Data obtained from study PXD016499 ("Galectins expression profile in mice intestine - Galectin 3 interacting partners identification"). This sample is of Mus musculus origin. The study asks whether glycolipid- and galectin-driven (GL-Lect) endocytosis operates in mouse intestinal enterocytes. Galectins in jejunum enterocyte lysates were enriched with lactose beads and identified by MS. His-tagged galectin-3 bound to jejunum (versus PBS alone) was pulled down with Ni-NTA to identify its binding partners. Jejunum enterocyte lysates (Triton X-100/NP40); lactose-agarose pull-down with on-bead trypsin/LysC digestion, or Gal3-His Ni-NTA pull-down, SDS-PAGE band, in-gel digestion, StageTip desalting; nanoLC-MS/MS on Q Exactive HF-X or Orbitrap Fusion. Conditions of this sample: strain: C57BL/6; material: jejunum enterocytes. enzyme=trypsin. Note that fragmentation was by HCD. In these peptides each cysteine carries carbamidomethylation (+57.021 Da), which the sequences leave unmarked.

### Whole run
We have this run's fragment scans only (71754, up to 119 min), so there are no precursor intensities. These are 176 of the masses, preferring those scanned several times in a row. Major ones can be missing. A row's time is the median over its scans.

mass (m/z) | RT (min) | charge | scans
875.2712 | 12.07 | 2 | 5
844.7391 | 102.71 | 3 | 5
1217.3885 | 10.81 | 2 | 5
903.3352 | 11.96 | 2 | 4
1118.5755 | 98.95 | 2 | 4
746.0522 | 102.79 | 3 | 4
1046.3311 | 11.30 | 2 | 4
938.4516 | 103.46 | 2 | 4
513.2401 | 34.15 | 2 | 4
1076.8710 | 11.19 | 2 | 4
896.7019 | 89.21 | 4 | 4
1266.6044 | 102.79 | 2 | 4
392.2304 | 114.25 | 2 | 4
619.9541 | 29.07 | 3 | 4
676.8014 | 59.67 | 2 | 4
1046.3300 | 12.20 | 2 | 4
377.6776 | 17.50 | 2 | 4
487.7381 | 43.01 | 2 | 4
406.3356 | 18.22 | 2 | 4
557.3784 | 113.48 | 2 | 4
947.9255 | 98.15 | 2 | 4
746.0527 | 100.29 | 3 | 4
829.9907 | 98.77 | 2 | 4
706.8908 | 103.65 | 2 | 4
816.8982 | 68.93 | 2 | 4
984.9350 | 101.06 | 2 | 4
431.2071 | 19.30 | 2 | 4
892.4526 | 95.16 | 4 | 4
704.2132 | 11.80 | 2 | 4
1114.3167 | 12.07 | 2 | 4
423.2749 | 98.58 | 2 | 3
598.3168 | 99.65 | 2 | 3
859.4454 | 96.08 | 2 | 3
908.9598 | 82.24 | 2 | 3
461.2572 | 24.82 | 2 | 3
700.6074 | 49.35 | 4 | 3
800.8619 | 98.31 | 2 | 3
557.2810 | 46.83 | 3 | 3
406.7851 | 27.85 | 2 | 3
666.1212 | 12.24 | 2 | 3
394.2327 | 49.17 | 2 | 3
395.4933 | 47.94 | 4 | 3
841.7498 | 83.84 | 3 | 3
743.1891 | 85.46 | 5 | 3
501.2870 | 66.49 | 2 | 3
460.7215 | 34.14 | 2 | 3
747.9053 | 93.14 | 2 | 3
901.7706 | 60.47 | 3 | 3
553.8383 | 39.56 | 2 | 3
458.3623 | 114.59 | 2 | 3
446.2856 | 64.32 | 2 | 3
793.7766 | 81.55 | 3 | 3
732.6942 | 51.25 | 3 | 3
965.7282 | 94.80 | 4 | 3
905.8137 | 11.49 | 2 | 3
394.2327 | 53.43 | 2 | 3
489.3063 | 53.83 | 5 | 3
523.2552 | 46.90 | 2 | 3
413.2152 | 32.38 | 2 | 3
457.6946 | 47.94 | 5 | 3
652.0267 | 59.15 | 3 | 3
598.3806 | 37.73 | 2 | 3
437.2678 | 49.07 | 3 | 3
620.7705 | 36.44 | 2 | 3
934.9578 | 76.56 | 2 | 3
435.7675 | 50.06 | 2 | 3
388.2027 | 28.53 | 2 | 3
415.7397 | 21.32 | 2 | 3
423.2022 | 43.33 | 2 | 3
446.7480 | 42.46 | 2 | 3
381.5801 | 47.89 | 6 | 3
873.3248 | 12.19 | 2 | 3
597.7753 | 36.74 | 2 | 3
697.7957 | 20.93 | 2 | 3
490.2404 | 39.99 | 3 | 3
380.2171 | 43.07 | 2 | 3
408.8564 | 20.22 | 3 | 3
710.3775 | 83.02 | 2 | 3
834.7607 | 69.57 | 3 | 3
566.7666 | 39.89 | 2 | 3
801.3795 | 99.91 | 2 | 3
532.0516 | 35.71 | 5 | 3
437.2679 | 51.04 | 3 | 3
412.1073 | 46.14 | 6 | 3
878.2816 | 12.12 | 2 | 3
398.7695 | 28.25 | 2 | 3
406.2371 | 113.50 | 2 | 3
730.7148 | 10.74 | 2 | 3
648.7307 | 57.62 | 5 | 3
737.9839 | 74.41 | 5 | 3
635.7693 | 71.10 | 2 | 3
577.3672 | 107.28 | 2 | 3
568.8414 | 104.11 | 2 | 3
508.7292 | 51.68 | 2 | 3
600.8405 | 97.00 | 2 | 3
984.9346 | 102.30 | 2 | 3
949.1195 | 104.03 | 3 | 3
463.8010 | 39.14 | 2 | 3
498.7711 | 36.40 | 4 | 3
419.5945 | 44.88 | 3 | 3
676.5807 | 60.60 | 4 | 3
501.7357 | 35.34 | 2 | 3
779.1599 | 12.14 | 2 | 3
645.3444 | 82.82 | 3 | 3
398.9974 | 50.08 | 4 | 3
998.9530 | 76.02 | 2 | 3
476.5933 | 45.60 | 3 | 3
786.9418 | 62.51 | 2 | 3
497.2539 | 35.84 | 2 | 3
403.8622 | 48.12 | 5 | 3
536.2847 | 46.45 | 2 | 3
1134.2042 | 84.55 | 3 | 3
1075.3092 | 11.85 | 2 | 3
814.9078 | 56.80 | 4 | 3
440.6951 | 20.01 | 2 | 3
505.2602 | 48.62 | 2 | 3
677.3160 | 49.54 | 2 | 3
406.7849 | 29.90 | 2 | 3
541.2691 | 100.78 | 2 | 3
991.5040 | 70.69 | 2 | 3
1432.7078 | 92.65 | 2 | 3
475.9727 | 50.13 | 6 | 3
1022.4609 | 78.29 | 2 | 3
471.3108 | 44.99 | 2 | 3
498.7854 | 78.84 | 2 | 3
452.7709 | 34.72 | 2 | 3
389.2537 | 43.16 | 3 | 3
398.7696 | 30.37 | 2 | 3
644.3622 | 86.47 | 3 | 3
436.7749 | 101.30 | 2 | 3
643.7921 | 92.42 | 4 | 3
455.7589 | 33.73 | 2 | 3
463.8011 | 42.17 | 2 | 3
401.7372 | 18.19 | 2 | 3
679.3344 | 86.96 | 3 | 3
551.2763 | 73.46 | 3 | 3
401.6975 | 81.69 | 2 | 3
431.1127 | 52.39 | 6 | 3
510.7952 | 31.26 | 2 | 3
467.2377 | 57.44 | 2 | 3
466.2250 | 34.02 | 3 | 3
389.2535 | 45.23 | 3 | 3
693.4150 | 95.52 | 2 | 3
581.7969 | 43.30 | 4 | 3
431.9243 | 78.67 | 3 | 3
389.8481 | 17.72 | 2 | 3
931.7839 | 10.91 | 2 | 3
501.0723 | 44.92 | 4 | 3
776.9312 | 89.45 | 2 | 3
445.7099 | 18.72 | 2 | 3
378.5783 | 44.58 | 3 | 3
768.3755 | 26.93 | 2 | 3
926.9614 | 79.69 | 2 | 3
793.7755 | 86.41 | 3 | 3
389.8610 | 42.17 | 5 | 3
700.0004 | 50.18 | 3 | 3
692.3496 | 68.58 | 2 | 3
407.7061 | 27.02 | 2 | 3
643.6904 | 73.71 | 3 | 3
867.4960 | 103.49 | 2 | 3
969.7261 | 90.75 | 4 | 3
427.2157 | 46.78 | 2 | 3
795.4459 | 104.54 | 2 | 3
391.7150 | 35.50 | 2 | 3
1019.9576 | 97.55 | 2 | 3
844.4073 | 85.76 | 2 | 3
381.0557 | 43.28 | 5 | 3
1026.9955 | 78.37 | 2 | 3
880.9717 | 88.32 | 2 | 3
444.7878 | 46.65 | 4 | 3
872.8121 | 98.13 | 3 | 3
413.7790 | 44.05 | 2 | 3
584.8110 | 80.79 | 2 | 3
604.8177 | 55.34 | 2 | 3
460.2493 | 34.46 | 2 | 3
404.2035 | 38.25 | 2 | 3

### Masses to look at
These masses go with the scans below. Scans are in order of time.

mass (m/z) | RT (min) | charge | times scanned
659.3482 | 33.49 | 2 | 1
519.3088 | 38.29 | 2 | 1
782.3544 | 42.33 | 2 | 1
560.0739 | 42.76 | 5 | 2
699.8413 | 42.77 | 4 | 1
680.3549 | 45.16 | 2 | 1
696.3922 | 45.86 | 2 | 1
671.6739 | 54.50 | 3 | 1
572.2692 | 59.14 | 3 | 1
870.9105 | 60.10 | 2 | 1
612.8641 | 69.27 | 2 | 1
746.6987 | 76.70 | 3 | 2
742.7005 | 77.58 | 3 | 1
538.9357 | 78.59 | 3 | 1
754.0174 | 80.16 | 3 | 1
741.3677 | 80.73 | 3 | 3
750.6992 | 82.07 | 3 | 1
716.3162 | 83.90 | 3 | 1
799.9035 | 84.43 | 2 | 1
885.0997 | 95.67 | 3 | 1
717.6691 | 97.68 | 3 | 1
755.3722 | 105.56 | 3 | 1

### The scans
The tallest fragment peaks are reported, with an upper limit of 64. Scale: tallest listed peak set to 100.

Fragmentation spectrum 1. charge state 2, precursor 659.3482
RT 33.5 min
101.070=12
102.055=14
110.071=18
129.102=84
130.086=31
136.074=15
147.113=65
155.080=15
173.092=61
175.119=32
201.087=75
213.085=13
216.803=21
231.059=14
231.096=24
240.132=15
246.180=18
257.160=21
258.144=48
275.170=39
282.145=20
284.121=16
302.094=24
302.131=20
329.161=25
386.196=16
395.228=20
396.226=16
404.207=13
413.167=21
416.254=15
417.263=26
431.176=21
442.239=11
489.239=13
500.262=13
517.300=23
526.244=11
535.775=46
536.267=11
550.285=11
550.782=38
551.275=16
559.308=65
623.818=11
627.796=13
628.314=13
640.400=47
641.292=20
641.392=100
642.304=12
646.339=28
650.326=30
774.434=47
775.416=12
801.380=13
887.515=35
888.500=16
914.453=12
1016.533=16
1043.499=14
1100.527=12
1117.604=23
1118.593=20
Peak assignments: 147.11 (y(1) +K), 275.17 (y(2) +Q), 517.30 (y(4) +LE), 646.34 (y(5) +E), 774.43 (y(6) +K), 887.52 (y(7) +L), 1117.60 (y(9) +TE), 559.31 (y(9) 2+), 201.09 (b(2) +AE), 302.13 (b(3) +T), 431.18 (b(4) +E), 129.10 (y(1)-H2O), 130.09 (y(1)-NH3), 257.16 (y(2)-H2O), 258.14 (y(2)-NH3), 284.12 (b(3)-H2O), 413.17 (b(4)-H2O), 526.24 (b(5)-H2O), 173.09 (a(2)), 213.09 (ET-H2O internal), 231.10 (ET internal), 101.07 (Q immonium), 102.06 (E immonium)
Leading candidate: AETELKELEQK, secure

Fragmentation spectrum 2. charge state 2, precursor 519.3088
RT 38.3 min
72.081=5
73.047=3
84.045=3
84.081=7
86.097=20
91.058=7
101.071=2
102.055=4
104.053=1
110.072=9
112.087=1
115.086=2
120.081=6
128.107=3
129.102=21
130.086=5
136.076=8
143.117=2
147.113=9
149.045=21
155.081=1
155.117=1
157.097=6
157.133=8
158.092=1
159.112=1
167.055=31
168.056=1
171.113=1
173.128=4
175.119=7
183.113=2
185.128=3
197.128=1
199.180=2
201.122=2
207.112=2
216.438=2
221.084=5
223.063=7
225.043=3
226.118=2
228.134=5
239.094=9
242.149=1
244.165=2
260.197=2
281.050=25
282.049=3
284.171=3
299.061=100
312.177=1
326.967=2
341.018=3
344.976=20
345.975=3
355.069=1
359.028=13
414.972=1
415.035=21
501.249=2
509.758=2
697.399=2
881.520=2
Peak assignments: 147.11 (y(1) +K), 284.17 (y(2) +H), 697.40 (y(6)), 228.13 (b(2) +K[Acetyl]G), 129.10 (y(1)-H2O), 130.09 (y(1)-NH3), 143.12 (a(1)), 72.08 (V immonium), 84.08 (K-NH3 immonium), 86.10 (L/I immonium), 110.07 (H immonium)
Leading candidate: K[Acetyl]GLNSLVHK, outside chance; or [Acetyl]-KGLNSLVHK, outside chance
The site of the modification is ambiguous.

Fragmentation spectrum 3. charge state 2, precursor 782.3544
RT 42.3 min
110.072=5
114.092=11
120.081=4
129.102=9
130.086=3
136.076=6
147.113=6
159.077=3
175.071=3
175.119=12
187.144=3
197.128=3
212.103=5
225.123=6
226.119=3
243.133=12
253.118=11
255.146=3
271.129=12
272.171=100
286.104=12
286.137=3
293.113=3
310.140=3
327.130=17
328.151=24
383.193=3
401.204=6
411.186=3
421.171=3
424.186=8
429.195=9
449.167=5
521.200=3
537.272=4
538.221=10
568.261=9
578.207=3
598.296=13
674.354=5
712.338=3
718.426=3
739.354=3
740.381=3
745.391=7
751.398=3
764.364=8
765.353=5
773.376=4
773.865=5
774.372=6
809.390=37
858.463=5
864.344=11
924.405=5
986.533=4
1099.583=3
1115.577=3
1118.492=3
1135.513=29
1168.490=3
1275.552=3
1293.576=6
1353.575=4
Peak assignments: 175.12 (y(1) +R), 272.17 (y(2) +P), 598.30 (y(5) +PND), 712.34 (y(6) +N), 809.39 (y(7) +P), 1135.51 (y(10) +PND), 568.26 (y(10) 2+), 1293.58 (y(12) +GT), 271.13 (b(2) +[Acetyl]-VE), 328.15 (b(3) +G), 429.20 (b(4) +T), 255.15 (y(2)-NH3), 1118.49 (y(10)-NH3), 253.12 (b(2)-H2O), 310.14 (b(3)-H2O), 411.19 (b(4)-H2O), 114.09 (a(1)), 243.13 (a(2)), 401.20 (a(4)), 159.08 (GT internal), 212.10 (PN internal), 327.13 (PND internal)
Leading candidate: [Acetyl]-VEGTPNDPNPNDPR, probable

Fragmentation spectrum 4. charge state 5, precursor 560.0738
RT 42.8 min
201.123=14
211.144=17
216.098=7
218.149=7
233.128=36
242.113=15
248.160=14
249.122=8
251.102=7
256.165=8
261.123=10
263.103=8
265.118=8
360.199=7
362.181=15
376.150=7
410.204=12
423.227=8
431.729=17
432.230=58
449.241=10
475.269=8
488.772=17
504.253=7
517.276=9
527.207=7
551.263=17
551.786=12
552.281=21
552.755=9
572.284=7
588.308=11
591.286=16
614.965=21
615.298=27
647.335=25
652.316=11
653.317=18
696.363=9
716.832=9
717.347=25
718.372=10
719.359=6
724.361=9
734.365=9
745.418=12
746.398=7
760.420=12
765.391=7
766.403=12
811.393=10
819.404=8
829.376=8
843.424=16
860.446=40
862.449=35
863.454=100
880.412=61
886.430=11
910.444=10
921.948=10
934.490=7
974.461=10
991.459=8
Peak assignments: 696.36 (y(5)), 811.39 (y(6) +D), 974.46 (y(7) +Y), 716.83 (y(11) 2+), 572.28 (y(14) 3+ +GPK), 886.43 (y(15) 2+ +G), 591.29 (y(15) 3+), 921.95 (y(16) 2+ +A), 614.97 (y(16) 3+), 724.36 (y(19) 3+ +TNL), 263.10 (b(2) +FD), 527.21 (b(4) +YT), 843.42 (b(16) 2+), 615.30 (y(16) 3+ 13C)
Leading candidate: FDYTVTNLAGGPKPHSHYDTEYRK, probable
Likely co-fragmented peptide: AALPLTTSDTK, 2+, precursor 559.31. Ions: 248.16 (y(2)), 256.17 (b(3)), 551.26 (y(5)), 652.32 (y(6)), 862.45 (y(8))

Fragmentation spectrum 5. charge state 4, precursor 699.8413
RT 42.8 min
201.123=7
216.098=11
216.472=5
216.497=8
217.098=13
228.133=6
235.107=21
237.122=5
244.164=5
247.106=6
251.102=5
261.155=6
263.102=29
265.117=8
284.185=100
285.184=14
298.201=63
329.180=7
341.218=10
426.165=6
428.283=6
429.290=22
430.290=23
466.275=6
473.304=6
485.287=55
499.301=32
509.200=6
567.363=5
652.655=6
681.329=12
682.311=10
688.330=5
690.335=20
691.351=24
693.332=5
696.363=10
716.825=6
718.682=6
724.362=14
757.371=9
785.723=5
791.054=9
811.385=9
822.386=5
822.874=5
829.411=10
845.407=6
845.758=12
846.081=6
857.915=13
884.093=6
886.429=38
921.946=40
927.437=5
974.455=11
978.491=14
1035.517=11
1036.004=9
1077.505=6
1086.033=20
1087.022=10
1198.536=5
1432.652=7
Same neutral mass as scan 4, in a different charge state and at about the same time. Shared peaks include scan 4's b(2), y(5), y(6), y(7), y(11) 2+, y(15) 2+, y(16) 2+ and y(19) 3+.
Peak assignments: 466.28 (y(3) +YRK), 696.36 (y(5) +TE), 811.39 (y(6) +D), 974.46 (y(7) +Y), 1198.54 (y(9) +SH), 1432.65 (y(11) +PH), 716.83 (y(11) 2+), 829.41 (y(13) 2+ +PK), 857.92 (y(14) 2+ +G), 886.43 (y(15) 2+ +G), 921.95 (y(16) 2+ +A), 978.49 (y(17) 2+ +L), 652.66 (y(17) 3+), 1035.52 (y(18) 2+ +N), 1086.03 (y(19) 2+ +T), 724.36 (y(19) 3+), 757.37 (y(20) 3+ +V), 791.05 (y(21) 3+ +T), 845.41 (y(22) 3+ +Y), 263.10 (b(2) +FD), 426.17 (b(3) +Y), 884.09 (b(23) 3+), 1077.51 (y(19)-NH3 2+), 509.20 (b(4)-H2O), 235.11 (a(2)), 329.18 (TNL internal)
Leading candidate: FDYTVTNLAGGPKPHSHYDTEYRK, secure

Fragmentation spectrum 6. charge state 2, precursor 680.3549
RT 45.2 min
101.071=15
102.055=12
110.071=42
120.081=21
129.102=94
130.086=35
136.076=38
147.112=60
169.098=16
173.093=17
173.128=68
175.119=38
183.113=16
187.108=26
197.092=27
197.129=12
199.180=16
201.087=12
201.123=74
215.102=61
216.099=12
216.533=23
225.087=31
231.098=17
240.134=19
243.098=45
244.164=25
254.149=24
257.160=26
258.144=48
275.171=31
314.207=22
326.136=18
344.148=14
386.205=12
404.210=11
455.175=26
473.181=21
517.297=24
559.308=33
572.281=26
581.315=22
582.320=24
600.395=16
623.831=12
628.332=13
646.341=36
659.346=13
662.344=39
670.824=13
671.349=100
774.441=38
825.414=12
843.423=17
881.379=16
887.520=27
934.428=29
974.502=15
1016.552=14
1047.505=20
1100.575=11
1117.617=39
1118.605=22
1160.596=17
Compared with scan 1, this peptide measures about 42.01 Da heavier. Shared peaks include that scan's y(1), y(2), y(4), y(5), y(6), y(7), y(9) and y(9) 2+. Shifted by that mass: scan 1's b(2) to 243.10, b(3) to 344.15, b(4) to 473.18.
Peak assignments: 147.11 (y(1) +K), 275.17 (y(2) +Q), 404.21 (y(3) +E), 517.30 (y(4) +L), 646.34 (y(5) +E), 774.44 (y(6) +K), 887.52 (y(7) +L), 1016.55 (y(8) +E), 1117.62 (y(9) +T), 559.31 (y(9) 2+), 623.83 (y(10) 2+ +E), 243.10 (b(2) +[Acetyl]-AE), 344.15 (b(3) +T), 473.18 (b(4) +E), 843.42 (b(7) +LKE), 129.10 (y(1)-H2O), 130.09 (y(1)-NH3), 257.16 (y(2)-H2O), 258.14 (y(2)-NH3), 386.21 (y(3)-H2O), 628.33 (y(5)-H2O), 1100.58 (y(9)-NH3), 225.09 (b(2)-H2O), 326.14 (b(3)-H2O), 455.18 (b(4)-H2O), 825.41 (b(7)-H2O), 215.10 (a(2)), 671.35 (parent-H2O 2+), 231.10 (ET internal), 101.07 (Q immonium), 102.06 (E immonium)
Leading candidate: [Acetyl]-AETELKELEQK, probable

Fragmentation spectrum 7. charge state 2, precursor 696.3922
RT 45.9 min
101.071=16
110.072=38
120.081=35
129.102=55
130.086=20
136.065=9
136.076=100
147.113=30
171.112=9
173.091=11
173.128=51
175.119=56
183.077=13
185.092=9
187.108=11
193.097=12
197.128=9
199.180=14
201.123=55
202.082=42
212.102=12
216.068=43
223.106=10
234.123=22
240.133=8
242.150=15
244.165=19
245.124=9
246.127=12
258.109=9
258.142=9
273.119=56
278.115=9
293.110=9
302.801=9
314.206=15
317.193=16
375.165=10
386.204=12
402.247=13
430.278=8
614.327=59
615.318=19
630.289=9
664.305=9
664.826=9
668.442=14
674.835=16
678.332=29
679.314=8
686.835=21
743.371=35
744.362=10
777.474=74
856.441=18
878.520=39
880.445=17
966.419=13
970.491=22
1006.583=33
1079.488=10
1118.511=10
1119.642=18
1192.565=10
Peak assignments: 175.12 (y(1) +R), 317.19 (y(3) +AA), 430.28 (y(4) +I), 777.47 (y(7) +PLH), 878.52 (y(8) +T), 1006.58 (y(9) +Q), 202.08 (b(2) +NS), 273.12 (b(3) +A), 386.20 (b(4) +L), 245.12 (a(3)), 101.07 (Q immonium), 110.07 (H immonium)
Leading candidate: NSALQTPLHIAAR, secure

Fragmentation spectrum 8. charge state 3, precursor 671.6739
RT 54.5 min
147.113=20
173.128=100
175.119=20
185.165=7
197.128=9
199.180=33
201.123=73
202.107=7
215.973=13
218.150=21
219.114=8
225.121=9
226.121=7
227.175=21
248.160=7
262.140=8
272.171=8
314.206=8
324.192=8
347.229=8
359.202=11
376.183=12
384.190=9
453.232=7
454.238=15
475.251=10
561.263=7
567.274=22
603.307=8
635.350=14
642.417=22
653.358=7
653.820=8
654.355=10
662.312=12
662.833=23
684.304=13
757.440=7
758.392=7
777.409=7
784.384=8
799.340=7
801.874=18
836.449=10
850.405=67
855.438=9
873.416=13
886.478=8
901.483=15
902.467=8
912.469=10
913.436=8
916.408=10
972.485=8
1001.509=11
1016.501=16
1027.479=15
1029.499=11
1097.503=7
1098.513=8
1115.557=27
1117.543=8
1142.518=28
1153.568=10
Peak assignments: 147.11 (y(1) +K), 262.14 (y(2) +D), 376.18 (y(3) +N), 475.25 (y(4) +V), 603.31 (y(5) +Q), 1016.50 (y(9)), 1153.57 (y(10) +H), 801.87 (y(15) 2+), 850.41 (y(16) 2+ +P), 567.27 (y(16) 3+), 201.12 (b(2) +SI), 314.21 (b(3) +I), 173.13 (a(2)), 384.19 (PGSAA internal)
Leading candidate: SIIPGSAAYHN[Deamidated]GQIQVNDK, probable

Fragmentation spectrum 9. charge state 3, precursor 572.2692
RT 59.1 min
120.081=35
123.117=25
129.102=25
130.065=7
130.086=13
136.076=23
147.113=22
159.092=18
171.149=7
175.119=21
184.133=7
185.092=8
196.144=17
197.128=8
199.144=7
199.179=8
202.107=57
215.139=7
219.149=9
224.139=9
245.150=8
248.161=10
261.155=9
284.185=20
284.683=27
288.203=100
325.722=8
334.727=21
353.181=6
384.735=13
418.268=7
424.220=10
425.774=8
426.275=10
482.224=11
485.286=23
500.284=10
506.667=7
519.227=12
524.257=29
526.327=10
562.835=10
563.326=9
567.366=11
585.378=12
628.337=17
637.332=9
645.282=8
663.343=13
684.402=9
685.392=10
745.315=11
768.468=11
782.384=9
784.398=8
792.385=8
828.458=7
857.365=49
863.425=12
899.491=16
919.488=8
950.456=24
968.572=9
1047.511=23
Peak assignments: 147.11 (y(1) +K), 261.16 (y(2) +N), 424.22 (y(3) +Y), 637.33 (y(5) +NV), 784.40 (y(6) +F), 519.23 (b(4)), 745.32 (b(6) +PE), 129.10 (y(1)-H2O), 130.09 (y(1)-NH3), 120.08 (F immonium), 136.08 (Y immonium), 159.09 (W immonium)
Leading candidate: LDH[Oxidation]HPEWFNVYNK, outside chance; or LDHH[Oxidation]PEWFNVYNK, outside chance
The site of the modification is ambiguous.

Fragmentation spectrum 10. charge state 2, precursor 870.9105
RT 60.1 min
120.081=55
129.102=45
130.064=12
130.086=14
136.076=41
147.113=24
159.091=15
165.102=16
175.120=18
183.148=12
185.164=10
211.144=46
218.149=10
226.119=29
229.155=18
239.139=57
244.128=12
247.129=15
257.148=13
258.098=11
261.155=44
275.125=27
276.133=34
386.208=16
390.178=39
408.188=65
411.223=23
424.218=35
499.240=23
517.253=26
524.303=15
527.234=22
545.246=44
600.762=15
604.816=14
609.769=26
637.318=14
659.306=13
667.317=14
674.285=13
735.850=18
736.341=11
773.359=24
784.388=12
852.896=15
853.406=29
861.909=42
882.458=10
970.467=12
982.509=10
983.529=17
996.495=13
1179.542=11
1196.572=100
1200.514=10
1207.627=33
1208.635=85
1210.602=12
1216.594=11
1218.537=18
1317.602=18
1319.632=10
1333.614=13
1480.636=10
Peak assignments: 147.11 (y(1) +K), 261.16 (y(2) +N), 424.22 (y(3) +Y), 784.39 (y(6) +FNV), 970.47 (y(7) +W), 1196.57 (y(9) +PE), 1333.61 (y(10) +H), 667.32 (y(10) 2+), 735.85 (y(11) 2+ +H), 408.19 (b(3) +[Acetyl]-LDH), 545.25 (b(4) +H), 1218.54 (b(9)), 609.77 (b(9) 2+), 1317.60 (b(10) +V), 659.31 (b(10) 2+), 1480.64 (b(11) +Y), 129.10 (y(1)-H2O), 130.09 (y(1)-NH3), 244.13 (y(2)-NH3), 1179.54 (y(9)-NH3), 390.18 (b(3)-H2O), 527.23 (b(4)-H2O), 1200.51 (b(9)-H2O), 600.76 (b(9)-H2O 2+), 517.25 (a(4)), 861.91 (parent-H2O 2+), 247.13 (HH-CO internal), 275.13 (HH internal), 773.36 (PEWFNV internal), 120.08 (F immonium), 136.08 (Y immonium), 159.09 (W immonium)
Leading candidate: [Acetyl]-LDHHPEWFNVYNK, favoured

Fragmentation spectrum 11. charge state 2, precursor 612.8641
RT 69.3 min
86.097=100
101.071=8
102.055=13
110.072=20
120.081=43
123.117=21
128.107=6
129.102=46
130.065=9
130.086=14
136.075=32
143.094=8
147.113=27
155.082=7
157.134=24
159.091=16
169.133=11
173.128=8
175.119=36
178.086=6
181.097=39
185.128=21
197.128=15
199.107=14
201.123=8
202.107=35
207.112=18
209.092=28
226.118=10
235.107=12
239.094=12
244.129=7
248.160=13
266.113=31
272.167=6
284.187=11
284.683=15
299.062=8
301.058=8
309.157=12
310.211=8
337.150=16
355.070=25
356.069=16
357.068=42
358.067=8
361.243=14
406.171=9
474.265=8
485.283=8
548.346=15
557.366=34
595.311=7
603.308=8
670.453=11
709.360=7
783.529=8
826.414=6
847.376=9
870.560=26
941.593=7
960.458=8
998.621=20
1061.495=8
Peak assignments: 147.11 (y(1) +K), 248.16 (y(2) +T), 361.24 (y(3) +L), 557.37 (y(5) +PV), 670.45 (y(6) +L), 783.53 (y(7) +L), 870.56 (y(8) +S), 941.59 (y(9) +A), 998.62 (y(10) +G), 548.35 (y(11) 2+ +P), 129.10 (y(1)-H2O), 130.09 (y(1)-NH3), 209.09 (b(2)-H2O), 266.11 (b(3)-H2O), 337.15 (b(4)-H2O), 102.06 (a(1)), 199.11 (a(2)), 226.12 (PGA internal), 310.21 (LPV internal), 86.10 (L/I immonium)
Leading candidate: [Acetyl]-SPGASLLPVLTK, probable

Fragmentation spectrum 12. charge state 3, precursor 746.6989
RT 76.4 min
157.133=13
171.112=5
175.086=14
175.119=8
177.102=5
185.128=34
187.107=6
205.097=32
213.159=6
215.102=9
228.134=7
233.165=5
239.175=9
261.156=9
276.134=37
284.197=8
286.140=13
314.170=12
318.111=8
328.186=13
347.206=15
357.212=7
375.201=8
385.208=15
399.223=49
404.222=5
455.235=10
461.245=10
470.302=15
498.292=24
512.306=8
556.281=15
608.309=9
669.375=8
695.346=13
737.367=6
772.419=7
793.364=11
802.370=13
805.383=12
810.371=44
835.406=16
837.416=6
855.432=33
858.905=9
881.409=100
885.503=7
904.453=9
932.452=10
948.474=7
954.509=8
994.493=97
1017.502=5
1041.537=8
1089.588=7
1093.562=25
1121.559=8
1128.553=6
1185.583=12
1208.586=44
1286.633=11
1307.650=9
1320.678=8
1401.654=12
Peak assignments: 261.16 (y(2) +NK), 455.24 (y(4) +GH), 556.28 (y(5) +T), 669.38 (y(6) +I), 855.43 (y(8) +GE), 954.51 (y(9) +V), 1041.54 (y(10) +S), 1128.55 (y(11) +S), 1185.58 (y(12) +G), 1286.63 (y(13) +T), 1401.65 (y(14) +D), 802.37 (y(15) 2+ +W[Oxidation]), 858.91 (y(16) 2+ +L), 932.45 (y(17) 2+ +F), 1017.50 (y(19) 2+ +AV), 205.10 (b(2) +FG), 276.13 (b(3) +A), 375.20 (b(4) +V), 837.42 (b(7) +FLW[Oxidation]), 793.36 (y(15)-H2O 2+), 177.10 (a(2)), 347.21 (a(4)), 228.13 (GAV internal), 286.14 (VGE internal), 399.22 (VGEI internal)
Leading candidate: FGAVFLW[Oxidation]DTGSSVGEITGHNK, probable

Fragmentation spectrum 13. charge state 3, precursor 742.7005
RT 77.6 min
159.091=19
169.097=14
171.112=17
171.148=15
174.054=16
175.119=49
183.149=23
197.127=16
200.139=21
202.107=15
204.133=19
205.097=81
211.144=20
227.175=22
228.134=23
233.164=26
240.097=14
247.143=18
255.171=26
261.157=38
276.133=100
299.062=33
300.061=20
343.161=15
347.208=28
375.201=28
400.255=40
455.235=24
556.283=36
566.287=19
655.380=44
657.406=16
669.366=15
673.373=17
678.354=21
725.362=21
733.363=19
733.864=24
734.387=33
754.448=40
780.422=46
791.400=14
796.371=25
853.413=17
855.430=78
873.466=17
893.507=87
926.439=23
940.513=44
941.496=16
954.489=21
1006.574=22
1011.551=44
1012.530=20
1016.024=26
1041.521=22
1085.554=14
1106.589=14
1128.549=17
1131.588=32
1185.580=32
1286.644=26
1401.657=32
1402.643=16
Compared with scan 12, this peptide measures about 12.00 Da lighter. Shared peaks include scan 12's y(4), y(5), y(6), y(8), y(9), y(11), y(13) and y(14). Shifted by that mass, divided by the ion's charge: that scan's y(15) 2+ to 796.37, y(17) 2+ to 926.44.
Peak assignments: 261.16 (y(2) +NK), 455.24 (y(4) +GH), 556.28 (y(5) +T), 669.37 (y(6) +I), 855.43 (y(8) +GE), 954.49 (y(9) +V), 1128.55 (y(11) +SS), 1286.64 (y(13) +TG), 1401.66 (y(14) +D), 796.37 (y(15) 2+ +W[Trp->Kynurenin]), 926.44 (y(17) 2+ +FL), 205.10 (b(2) +FG), 276.13 (b(3) +A), 375.20 (b(4) +V), 347.21 (a(4)), 228.13 (GAV internal), 159.09 (W immonium)
Leading candidate: FGAVFLW[Trp->Kynurenin]DTGSSVGEITGHNK, probable

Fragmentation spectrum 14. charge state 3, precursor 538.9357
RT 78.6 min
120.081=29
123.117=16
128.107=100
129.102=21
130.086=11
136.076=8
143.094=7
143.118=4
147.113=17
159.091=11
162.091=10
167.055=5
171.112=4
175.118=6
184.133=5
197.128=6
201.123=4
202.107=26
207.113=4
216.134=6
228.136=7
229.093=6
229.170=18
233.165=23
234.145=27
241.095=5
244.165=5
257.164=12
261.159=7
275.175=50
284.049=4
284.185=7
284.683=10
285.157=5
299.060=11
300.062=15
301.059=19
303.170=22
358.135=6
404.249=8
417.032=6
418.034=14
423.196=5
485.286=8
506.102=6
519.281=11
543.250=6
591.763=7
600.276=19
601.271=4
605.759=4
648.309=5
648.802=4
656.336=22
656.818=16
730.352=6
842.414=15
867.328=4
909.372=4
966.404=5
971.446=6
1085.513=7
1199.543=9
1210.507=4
Peak assignments: 147.11 (y(1) +K), 234.15 (y(2) +S), 404.25 (y(4) +AV), 519.28 (y(5) +D), 656.34 (y(6) +H), 842.41 (y(7) +W), 543.25 (y(9) 2+ +NE), 1199.54 (y(10) +N), 600.28 (y(10) 2+), 656.82 (y(11) 2+ +I), 730.35 (y(12) 2+ +F), 303.17 (b(2) +[Acetyl]-LF), 129.10 (y(1)-H2O), 130.09 (y(1)-NH3), 216.13 (y(2)-H2O), 591.76 (y(10)-NH3 2+), 648.31 (y(11)-NH3 2+), 285.16 (b(2)-H2O), 128.11 (a(1)), 275.18 (a(2)), 143.12 (AV-CO internal), 171.11 (AV internal), 228.14 (IN internal), 229.09 (NN internal), 233.17 (FI-CO internal), 261.16 (FI internal), 358.14 (NNE internal), 423.20 (HDAV internal), 120.08 (F immonium), 159.09 (W immonium)
Leading candidate: [Acetyl]-LFINNEWHDAVSK, favoured

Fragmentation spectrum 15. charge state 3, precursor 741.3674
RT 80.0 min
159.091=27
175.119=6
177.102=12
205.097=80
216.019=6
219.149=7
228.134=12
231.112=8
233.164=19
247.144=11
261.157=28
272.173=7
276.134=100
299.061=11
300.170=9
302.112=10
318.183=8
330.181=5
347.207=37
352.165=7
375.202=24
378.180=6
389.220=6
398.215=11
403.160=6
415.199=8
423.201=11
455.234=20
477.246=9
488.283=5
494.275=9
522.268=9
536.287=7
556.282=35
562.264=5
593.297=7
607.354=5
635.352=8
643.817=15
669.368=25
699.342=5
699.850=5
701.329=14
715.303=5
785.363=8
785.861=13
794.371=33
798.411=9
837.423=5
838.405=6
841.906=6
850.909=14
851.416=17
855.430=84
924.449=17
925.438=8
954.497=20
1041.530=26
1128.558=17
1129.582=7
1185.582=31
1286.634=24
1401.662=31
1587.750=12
Compared with scan 13, the neutral mass is about 4.00 Da lighter. The peaks in common include scan 13's y(4), y(5), y(6), y(8), y(9), y(11), y(13) and y(14). Moved by the same mass, divided by the ion's charge: scan 13's y(15) 2+ to 794.37, y(17) 2+ to 924.45.
Peak assignments: 261.16 (y(2) +NK), 398.22 (y(3) +H), 455.23 (y(4) +G), 556.28 (y(5) +T), 669.37 (y(6) +I), 798.41 (y(7) +E), 855.43 (y(8) +G), 954.50 (y(9) +V), 1041.53 (y(10) +S), 1128.56 (y(11) +S), 1185.58 (y(12) +G), 593.30 (y(12) 2+), 1286.63 (y(13) +T), 643.82 (y(13) 2+), 1401.66 (y(14) +D), 701.33 (y(14) 2+), 1587.75 (y(15) +W), 794.37 (y(15) 2+), 850.91 (y(16) 2+ +L), 924.45 (y(17) 2+ +F), 205.10 (b(2) +FG), 276.13 (b(3) +A), 375.20 (b(4) +V), 522.27 (b(5) +F), 635.35 (b(6) +L), 837.42 (y(8)-H2O), 838.41 (y(8)-NH3), 785.36 (y(15)-H2O 2+), 785.86 (y(15)-NH3 2+), 841.91 (y(16)-H2O 2+), 177.10 (a(2)), 347.21 (a(4)), 494.28 (a(5)), 219.15 (VF-CO internal), 228.13 (GAV internal), 247.14 (VF internal), 272.17 (LW-CO internal), 300.17 (LW internal), 302.11 (WD internal), 318.18 (AVF internal), 403.16 (WDT internal), 415.20 (LWD internal), 562.26 (FLWD internal), 159.09 (W immonium), 851.42 (y(16) 2+ 13C)
Leading candidate: FGAVFLWDTGSSVGEITGHNK, secure

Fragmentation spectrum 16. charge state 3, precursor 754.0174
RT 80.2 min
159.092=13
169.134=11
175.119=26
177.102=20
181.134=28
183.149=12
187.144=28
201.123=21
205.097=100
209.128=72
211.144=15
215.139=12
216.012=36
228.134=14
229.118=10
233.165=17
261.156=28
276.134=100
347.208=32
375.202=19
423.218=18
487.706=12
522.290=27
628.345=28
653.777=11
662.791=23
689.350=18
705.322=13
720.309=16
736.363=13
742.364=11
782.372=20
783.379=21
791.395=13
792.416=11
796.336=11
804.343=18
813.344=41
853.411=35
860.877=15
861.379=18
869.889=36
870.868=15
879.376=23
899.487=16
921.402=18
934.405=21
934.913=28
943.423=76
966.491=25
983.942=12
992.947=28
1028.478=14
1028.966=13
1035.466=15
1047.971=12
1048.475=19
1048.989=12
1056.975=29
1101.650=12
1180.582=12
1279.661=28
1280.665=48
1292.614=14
Peak assignments: 261.16 (y(2) +NK), 720.31 (y(14) 2+), 813.34 (y(15) 2+ +W), 869.89 (y(16) 2+ +L), 943.42 (y(17) 2+ +F), 992.95 (y(18) 2+ +V), 1028.48 (y(19) 2+ +A), 1056.98 (y(20) 2+ +G), 205.10 (b(2) +FG), 276.13 (b(3) +A), 375.20 (b(4) +V), 804.34 (y(15)-H2O 2+), 860.88 (y(16)-H2O 2+), 861.38 (y(16)-NH3 2+), 934.91 (y(17)-NH3 2+), 983.94 (y(18)-H2O 2+), 1047.97 (y(20)-H2O 2+), 177.10 (a(2)), 347.21 (a(4)), 187.14 (IT-CO internal), 215.14 (IT internal), 228.13 (GAV internal), 159.09 (W immonium), 1048.48 (y(20)-H2O 2+ 13C)
Leading candidate: FGAVFLWDTGSSVGEITGHNK with a calcium ion in place of two protons (+37.947 Da) (unlocalised), uncertain

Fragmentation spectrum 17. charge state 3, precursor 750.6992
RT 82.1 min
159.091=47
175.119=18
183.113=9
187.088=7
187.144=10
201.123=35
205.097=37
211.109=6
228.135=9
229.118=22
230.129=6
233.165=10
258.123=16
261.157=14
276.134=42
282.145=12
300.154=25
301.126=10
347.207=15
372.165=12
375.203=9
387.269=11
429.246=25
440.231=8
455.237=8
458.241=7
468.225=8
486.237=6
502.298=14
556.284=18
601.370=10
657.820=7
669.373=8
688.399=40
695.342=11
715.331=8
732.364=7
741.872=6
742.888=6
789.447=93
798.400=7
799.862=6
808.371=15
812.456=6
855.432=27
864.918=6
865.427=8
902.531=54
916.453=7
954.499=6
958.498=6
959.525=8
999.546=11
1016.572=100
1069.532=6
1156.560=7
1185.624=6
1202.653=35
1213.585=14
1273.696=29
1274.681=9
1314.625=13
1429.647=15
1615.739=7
Compared with scan 15, this peptide measures about 28.00 Da heavier. Shared peaks include that scan's b(4), y(2), y(4), y(5), y(6), y(7), y(8) and y(9). Moved by the same mass, divided by the ion's charge: that scan's y(10) to 1069.53, y(11) to 1156.56, y(12) to 1213.59, y(13) to 1314.63, y(13) 2+ to 657.82.
Peak assignments: 261.16 (y(2) +NK), 455.24 (y(4) +GH), 556.28 (y(5) +T), 669.37 (y(6) +I), 798.40 (y(7) +E), 855.43 (y(8) +G), 954.50 (y(9) +V), 1069.53 (y(10) +S[Formyl]), 1156.56 (y(11) +S), 1213.59 (y(12) +G), 1314.63 (y(13) +T), 657.82 (y(13) 2+), 1429.65 (y(14) +D), 715.33 (y(14) 2+), 1615.74 (y(15) +W), 808.37 (y(15) 2+), 864.92 (y(16) 2+ +L), 205.10 (b(2) +FG), 276.13 (b(3) +A), 375.20 (b(4) +V), 799.86 (y(15)-NH3 2+), 187.09 (b(2)-H2O), 258.12 (b(3)-H2O), 347.21 (a(4)), 228.14 (GAV internal), 282.15 (GEI-H2O internal), 300.15 (GEI internal), 159.09 (W immonium), 865.43 (y(16) 2+ 13C)
Leading candidate: FGAVFLWDTGSS[Formyl]VGEITGHNK, probable; or FGAVFLWDTGS[Formyl]SVGEITGHNK, outside chance
The site of the modification is ambiguous.

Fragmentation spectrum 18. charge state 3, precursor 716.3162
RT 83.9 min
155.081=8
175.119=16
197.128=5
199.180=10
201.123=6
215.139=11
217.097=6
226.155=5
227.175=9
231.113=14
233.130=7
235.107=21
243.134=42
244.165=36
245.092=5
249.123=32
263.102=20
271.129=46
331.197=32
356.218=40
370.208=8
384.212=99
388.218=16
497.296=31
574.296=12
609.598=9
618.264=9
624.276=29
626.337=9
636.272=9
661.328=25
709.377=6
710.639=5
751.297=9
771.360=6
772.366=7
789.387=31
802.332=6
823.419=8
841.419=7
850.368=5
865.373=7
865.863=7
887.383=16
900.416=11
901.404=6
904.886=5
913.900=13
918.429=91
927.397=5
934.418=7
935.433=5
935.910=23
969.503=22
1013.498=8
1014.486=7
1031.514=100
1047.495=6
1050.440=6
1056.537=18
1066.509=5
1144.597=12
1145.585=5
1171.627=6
Peak assignments: 175.12 (y(1) +R), 636.27 (y(5)), 751.30 (y(6) +D), 850.37 (y(7) +V), 1050.44 (y(9) +AE), 802.33 (y(14) 2+), 887.38 (y(16) 2+ +GL), 935.91 (y(17) 2+ +P), 618.26 (y(5)-H2O), 624.28 (y(11)-NH3 2+), 927.40 (y(17)-NH3 2+), 249.12 (a(2)), 710.64 (parent-NH3 3+)
Leading candidate: EFPGLSDVTIAEVDCTAER, carrying a potassium ion in place of a proton (+37.956 Da) at an undetermined site, uncertain

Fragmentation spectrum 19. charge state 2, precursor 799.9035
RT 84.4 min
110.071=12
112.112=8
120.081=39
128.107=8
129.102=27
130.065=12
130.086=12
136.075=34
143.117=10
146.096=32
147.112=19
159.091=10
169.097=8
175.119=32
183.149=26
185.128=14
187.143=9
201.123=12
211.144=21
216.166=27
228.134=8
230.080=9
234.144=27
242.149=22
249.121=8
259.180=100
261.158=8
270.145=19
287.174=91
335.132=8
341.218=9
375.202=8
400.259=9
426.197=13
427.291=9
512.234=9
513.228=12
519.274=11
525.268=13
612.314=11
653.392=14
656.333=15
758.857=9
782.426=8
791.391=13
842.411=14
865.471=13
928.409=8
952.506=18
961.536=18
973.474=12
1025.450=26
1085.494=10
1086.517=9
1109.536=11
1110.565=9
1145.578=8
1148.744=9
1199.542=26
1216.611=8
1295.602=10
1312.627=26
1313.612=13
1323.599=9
Peak assignments: 147.11 (y(1) +K), 234.14 (y(2) +S), 519.27 (y(5) +DAV), 656.33 (y(6) +H), 842.41 (y(7) +W), 1085.49 (y(9) +NE), 1199.54 (y(10) +N), 1312.63 (y(11) +I), 287.17 (b(2) +[Delta:H(2)C(2)]-LF), 400.26 (b(3) +I), 129.10 (y(1)-H2O), 130.09 (y(1)-NH3), 1295.60 (y(11)-NH3), 112.11 (a(1)), 259.18 (a(2)), 791.39 (parent-NH3 2+), 228.13 (IN internal), 261.16 (FI internal), 375.20 (FIN internal), 110.07 (H immonium), 120.08 (F immonium), 159.09 (W immonium)
Leading candidate: [Delta:H(2)C(2)]-LFINNEWHDAVSK, favoured

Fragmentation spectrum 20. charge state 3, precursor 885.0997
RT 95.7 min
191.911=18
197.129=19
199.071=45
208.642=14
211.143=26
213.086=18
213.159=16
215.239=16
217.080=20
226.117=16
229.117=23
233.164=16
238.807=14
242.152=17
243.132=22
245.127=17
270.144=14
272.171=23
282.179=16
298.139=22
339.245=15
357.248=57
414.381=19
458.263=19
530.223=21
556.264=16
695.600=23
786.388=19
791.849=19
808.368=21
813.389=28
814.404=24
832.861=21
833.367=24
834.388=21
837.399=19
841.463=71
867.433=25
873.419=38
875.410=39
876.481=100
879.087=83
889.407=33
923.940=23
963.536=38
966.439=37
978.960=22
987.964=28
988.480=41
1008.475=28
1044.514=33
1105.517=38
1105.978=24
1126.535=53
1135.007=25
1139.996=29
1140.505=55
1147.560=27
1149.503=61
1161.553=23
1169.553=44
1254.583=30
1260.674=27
Peak assignments: 357.25 (y(3) +PLK), 876.48 (y(8)), 987.96 (y(17) 2+), 1044.51 (y(18) 2+ +L), 1169.55 (y(20) 2+ +SY), 217.08 (b(2) +ES), 978.96 (y(17)-H2O 2+), 199.07 (b(2)-H2O), 298.14 (b(3)-H2O), 879.09 (parent-H2O 3+)
Leading candidate: ESVSYLESQQNTFLIPTSFSPLK, carrying a potassium ion in place of a proton (+37.956 Da) at an undetermined site, uncertain

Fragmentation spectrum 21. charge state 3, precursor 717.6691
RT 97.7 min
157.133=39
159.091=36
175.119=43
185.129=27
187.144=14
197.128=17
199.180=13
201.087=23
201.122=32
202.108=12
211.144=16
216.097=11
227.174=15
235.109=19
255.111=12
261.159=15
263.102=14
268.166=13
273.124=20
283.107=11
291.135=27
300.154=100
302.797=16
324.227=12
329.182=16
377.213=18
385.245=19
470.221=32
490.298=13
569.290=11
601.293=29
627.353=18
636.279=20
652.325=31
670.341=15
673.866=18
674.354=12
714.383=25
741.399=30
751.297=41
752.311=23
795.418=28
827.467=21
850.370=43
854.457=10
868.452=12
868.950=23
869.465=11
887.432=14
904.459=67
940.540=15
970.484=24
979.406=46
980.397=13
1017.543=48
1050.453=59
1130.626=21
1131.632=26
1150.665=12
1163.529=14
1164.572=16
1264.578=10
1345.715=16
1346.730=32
Peak assignments: no ion series assigned
Leading candidate: unassigned

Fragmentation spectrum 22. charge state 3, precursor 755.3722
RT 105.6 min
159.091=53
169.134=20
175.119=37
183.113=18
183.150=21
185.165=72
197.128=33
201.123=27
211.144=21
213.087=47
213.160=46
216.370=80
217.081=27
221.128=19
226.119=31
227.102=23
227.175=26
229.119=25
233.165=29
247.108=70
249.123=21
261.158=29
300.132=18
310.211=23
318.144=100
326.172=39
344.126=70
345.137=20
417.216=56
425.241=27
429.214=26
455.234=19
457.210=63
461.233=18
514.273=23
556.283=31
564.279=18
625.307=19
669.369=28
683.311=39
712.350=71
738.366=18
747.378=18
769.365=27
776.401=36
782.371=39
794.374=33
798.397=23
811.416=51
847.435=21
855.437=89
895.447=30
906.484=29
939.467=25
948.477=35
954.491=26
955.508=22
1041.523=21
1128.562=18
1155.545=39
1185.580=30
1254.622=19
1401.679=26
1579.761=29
Relative to scan 15, the neutral mass is about 42.01 Da heavier. Recurring here: scan 15's y(7), y(8), y(9), y(10), y(11), y(12), y(14) and y(15) 2+. Moved by the same mass: scan 15's b(2) to 247.11, b(3) to 318.14, b(4) to 417.22, b(5) to 564.28.
Peak assignments: 261.16 (y(2) +NK), 455.23 (y(4) +GH), 556.28 (y(5) +T), 669.37 (y(6) +I), 798.40 (y(7) +E), 855.44 (y(8) +G), 954.49 (y(9) +V), 1041.52 (y(10) +S), 1128.56 (y(11) +S), 1185.58 (y(12) +G), 1401.68 (y(14) +DT), 794.37 (y(15) 2+ +W), 247.11 (b(2) +[Acetyl]-FG), 318.14 (b(3) +A), 417.22 (b(4) +V), 564.28 (b(5) +F), 300.13 (b(3)-H2O), 159.09 (W immonium)
Leading candidate: [Acetyl]-FGAVFLWDTGSSVGEITGHNK, probable

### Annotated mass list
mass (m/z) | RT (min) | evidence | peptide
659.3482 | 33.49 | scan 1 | AETELKELEQK
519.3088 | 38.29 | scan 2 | K[Acetyl]GLNSLVHK (only a guess)
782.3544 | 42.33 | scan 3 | [Acetyl]-VEGTPNDPNPNDPR
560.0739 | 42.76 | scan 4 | FDYTVTNLAGGPKPHSHYDTEYRK
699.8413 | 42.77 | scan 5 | FDYTVTNLAGGPKPHSHYDTEYRK
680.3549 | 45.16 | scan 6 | [Acetyl]-AETELKELEQK
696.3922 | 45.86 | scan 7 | NSALQTPLHIAAR
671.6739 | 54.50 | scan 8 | SIIPGSAAYHN[Deamidated]GQIQVNDK
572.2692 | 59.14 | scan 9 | LDH[Oxidation]HPEWFNVYNK (only a guess)
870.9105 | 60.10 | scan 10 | [Acetyl]-LDHHPEWFNVYNK (uncertain)
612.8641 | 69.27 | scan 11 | [Acetyl]-SPGASLLPVLTK
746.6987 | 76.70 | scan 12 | FGAVFLW[Oxidation]DTGSSVGEITGHNK
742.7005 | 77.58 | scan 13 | FGAVFLW[Trp->Kynurenin]DTGSSVGEITGHNK
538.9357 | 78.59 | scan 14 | [Acetyl]-LFINNEWHDAVSK (uncertain)
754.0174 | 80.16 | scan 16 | FGAVFLWDTGSSVGEITGHNK with a calcium ion in place of two protons (+37.947 Da); the site is not settled (only a guess)
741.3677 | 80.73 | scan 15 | FGAVFLWDTGSSVGEITGHNK
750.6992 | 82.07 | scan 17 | FGAVFLWDTGSS[Formyl]VGEITGHNK (site uncertain)
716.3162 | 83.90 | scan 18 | EFPGLSDVTIAEVDCTAER + a potassium ion in place of a proton (+37.956 Da) (site open) (only a guess)
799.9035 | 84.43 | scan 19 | [Delta:H(2)C(2)]-LFINNEWHDAVSK (uncertain)
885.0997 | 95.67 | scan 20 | ESVSYLESQQNTFLIPTSFSPLK and a potassium ion in place of a proton (+37.956 Da), position not fixed by the fragments (only a guess)
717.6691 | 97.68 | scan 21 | no label
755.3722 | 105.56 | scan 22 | [Acetyl]-FGAVFLWDTGSSVGEITGHNK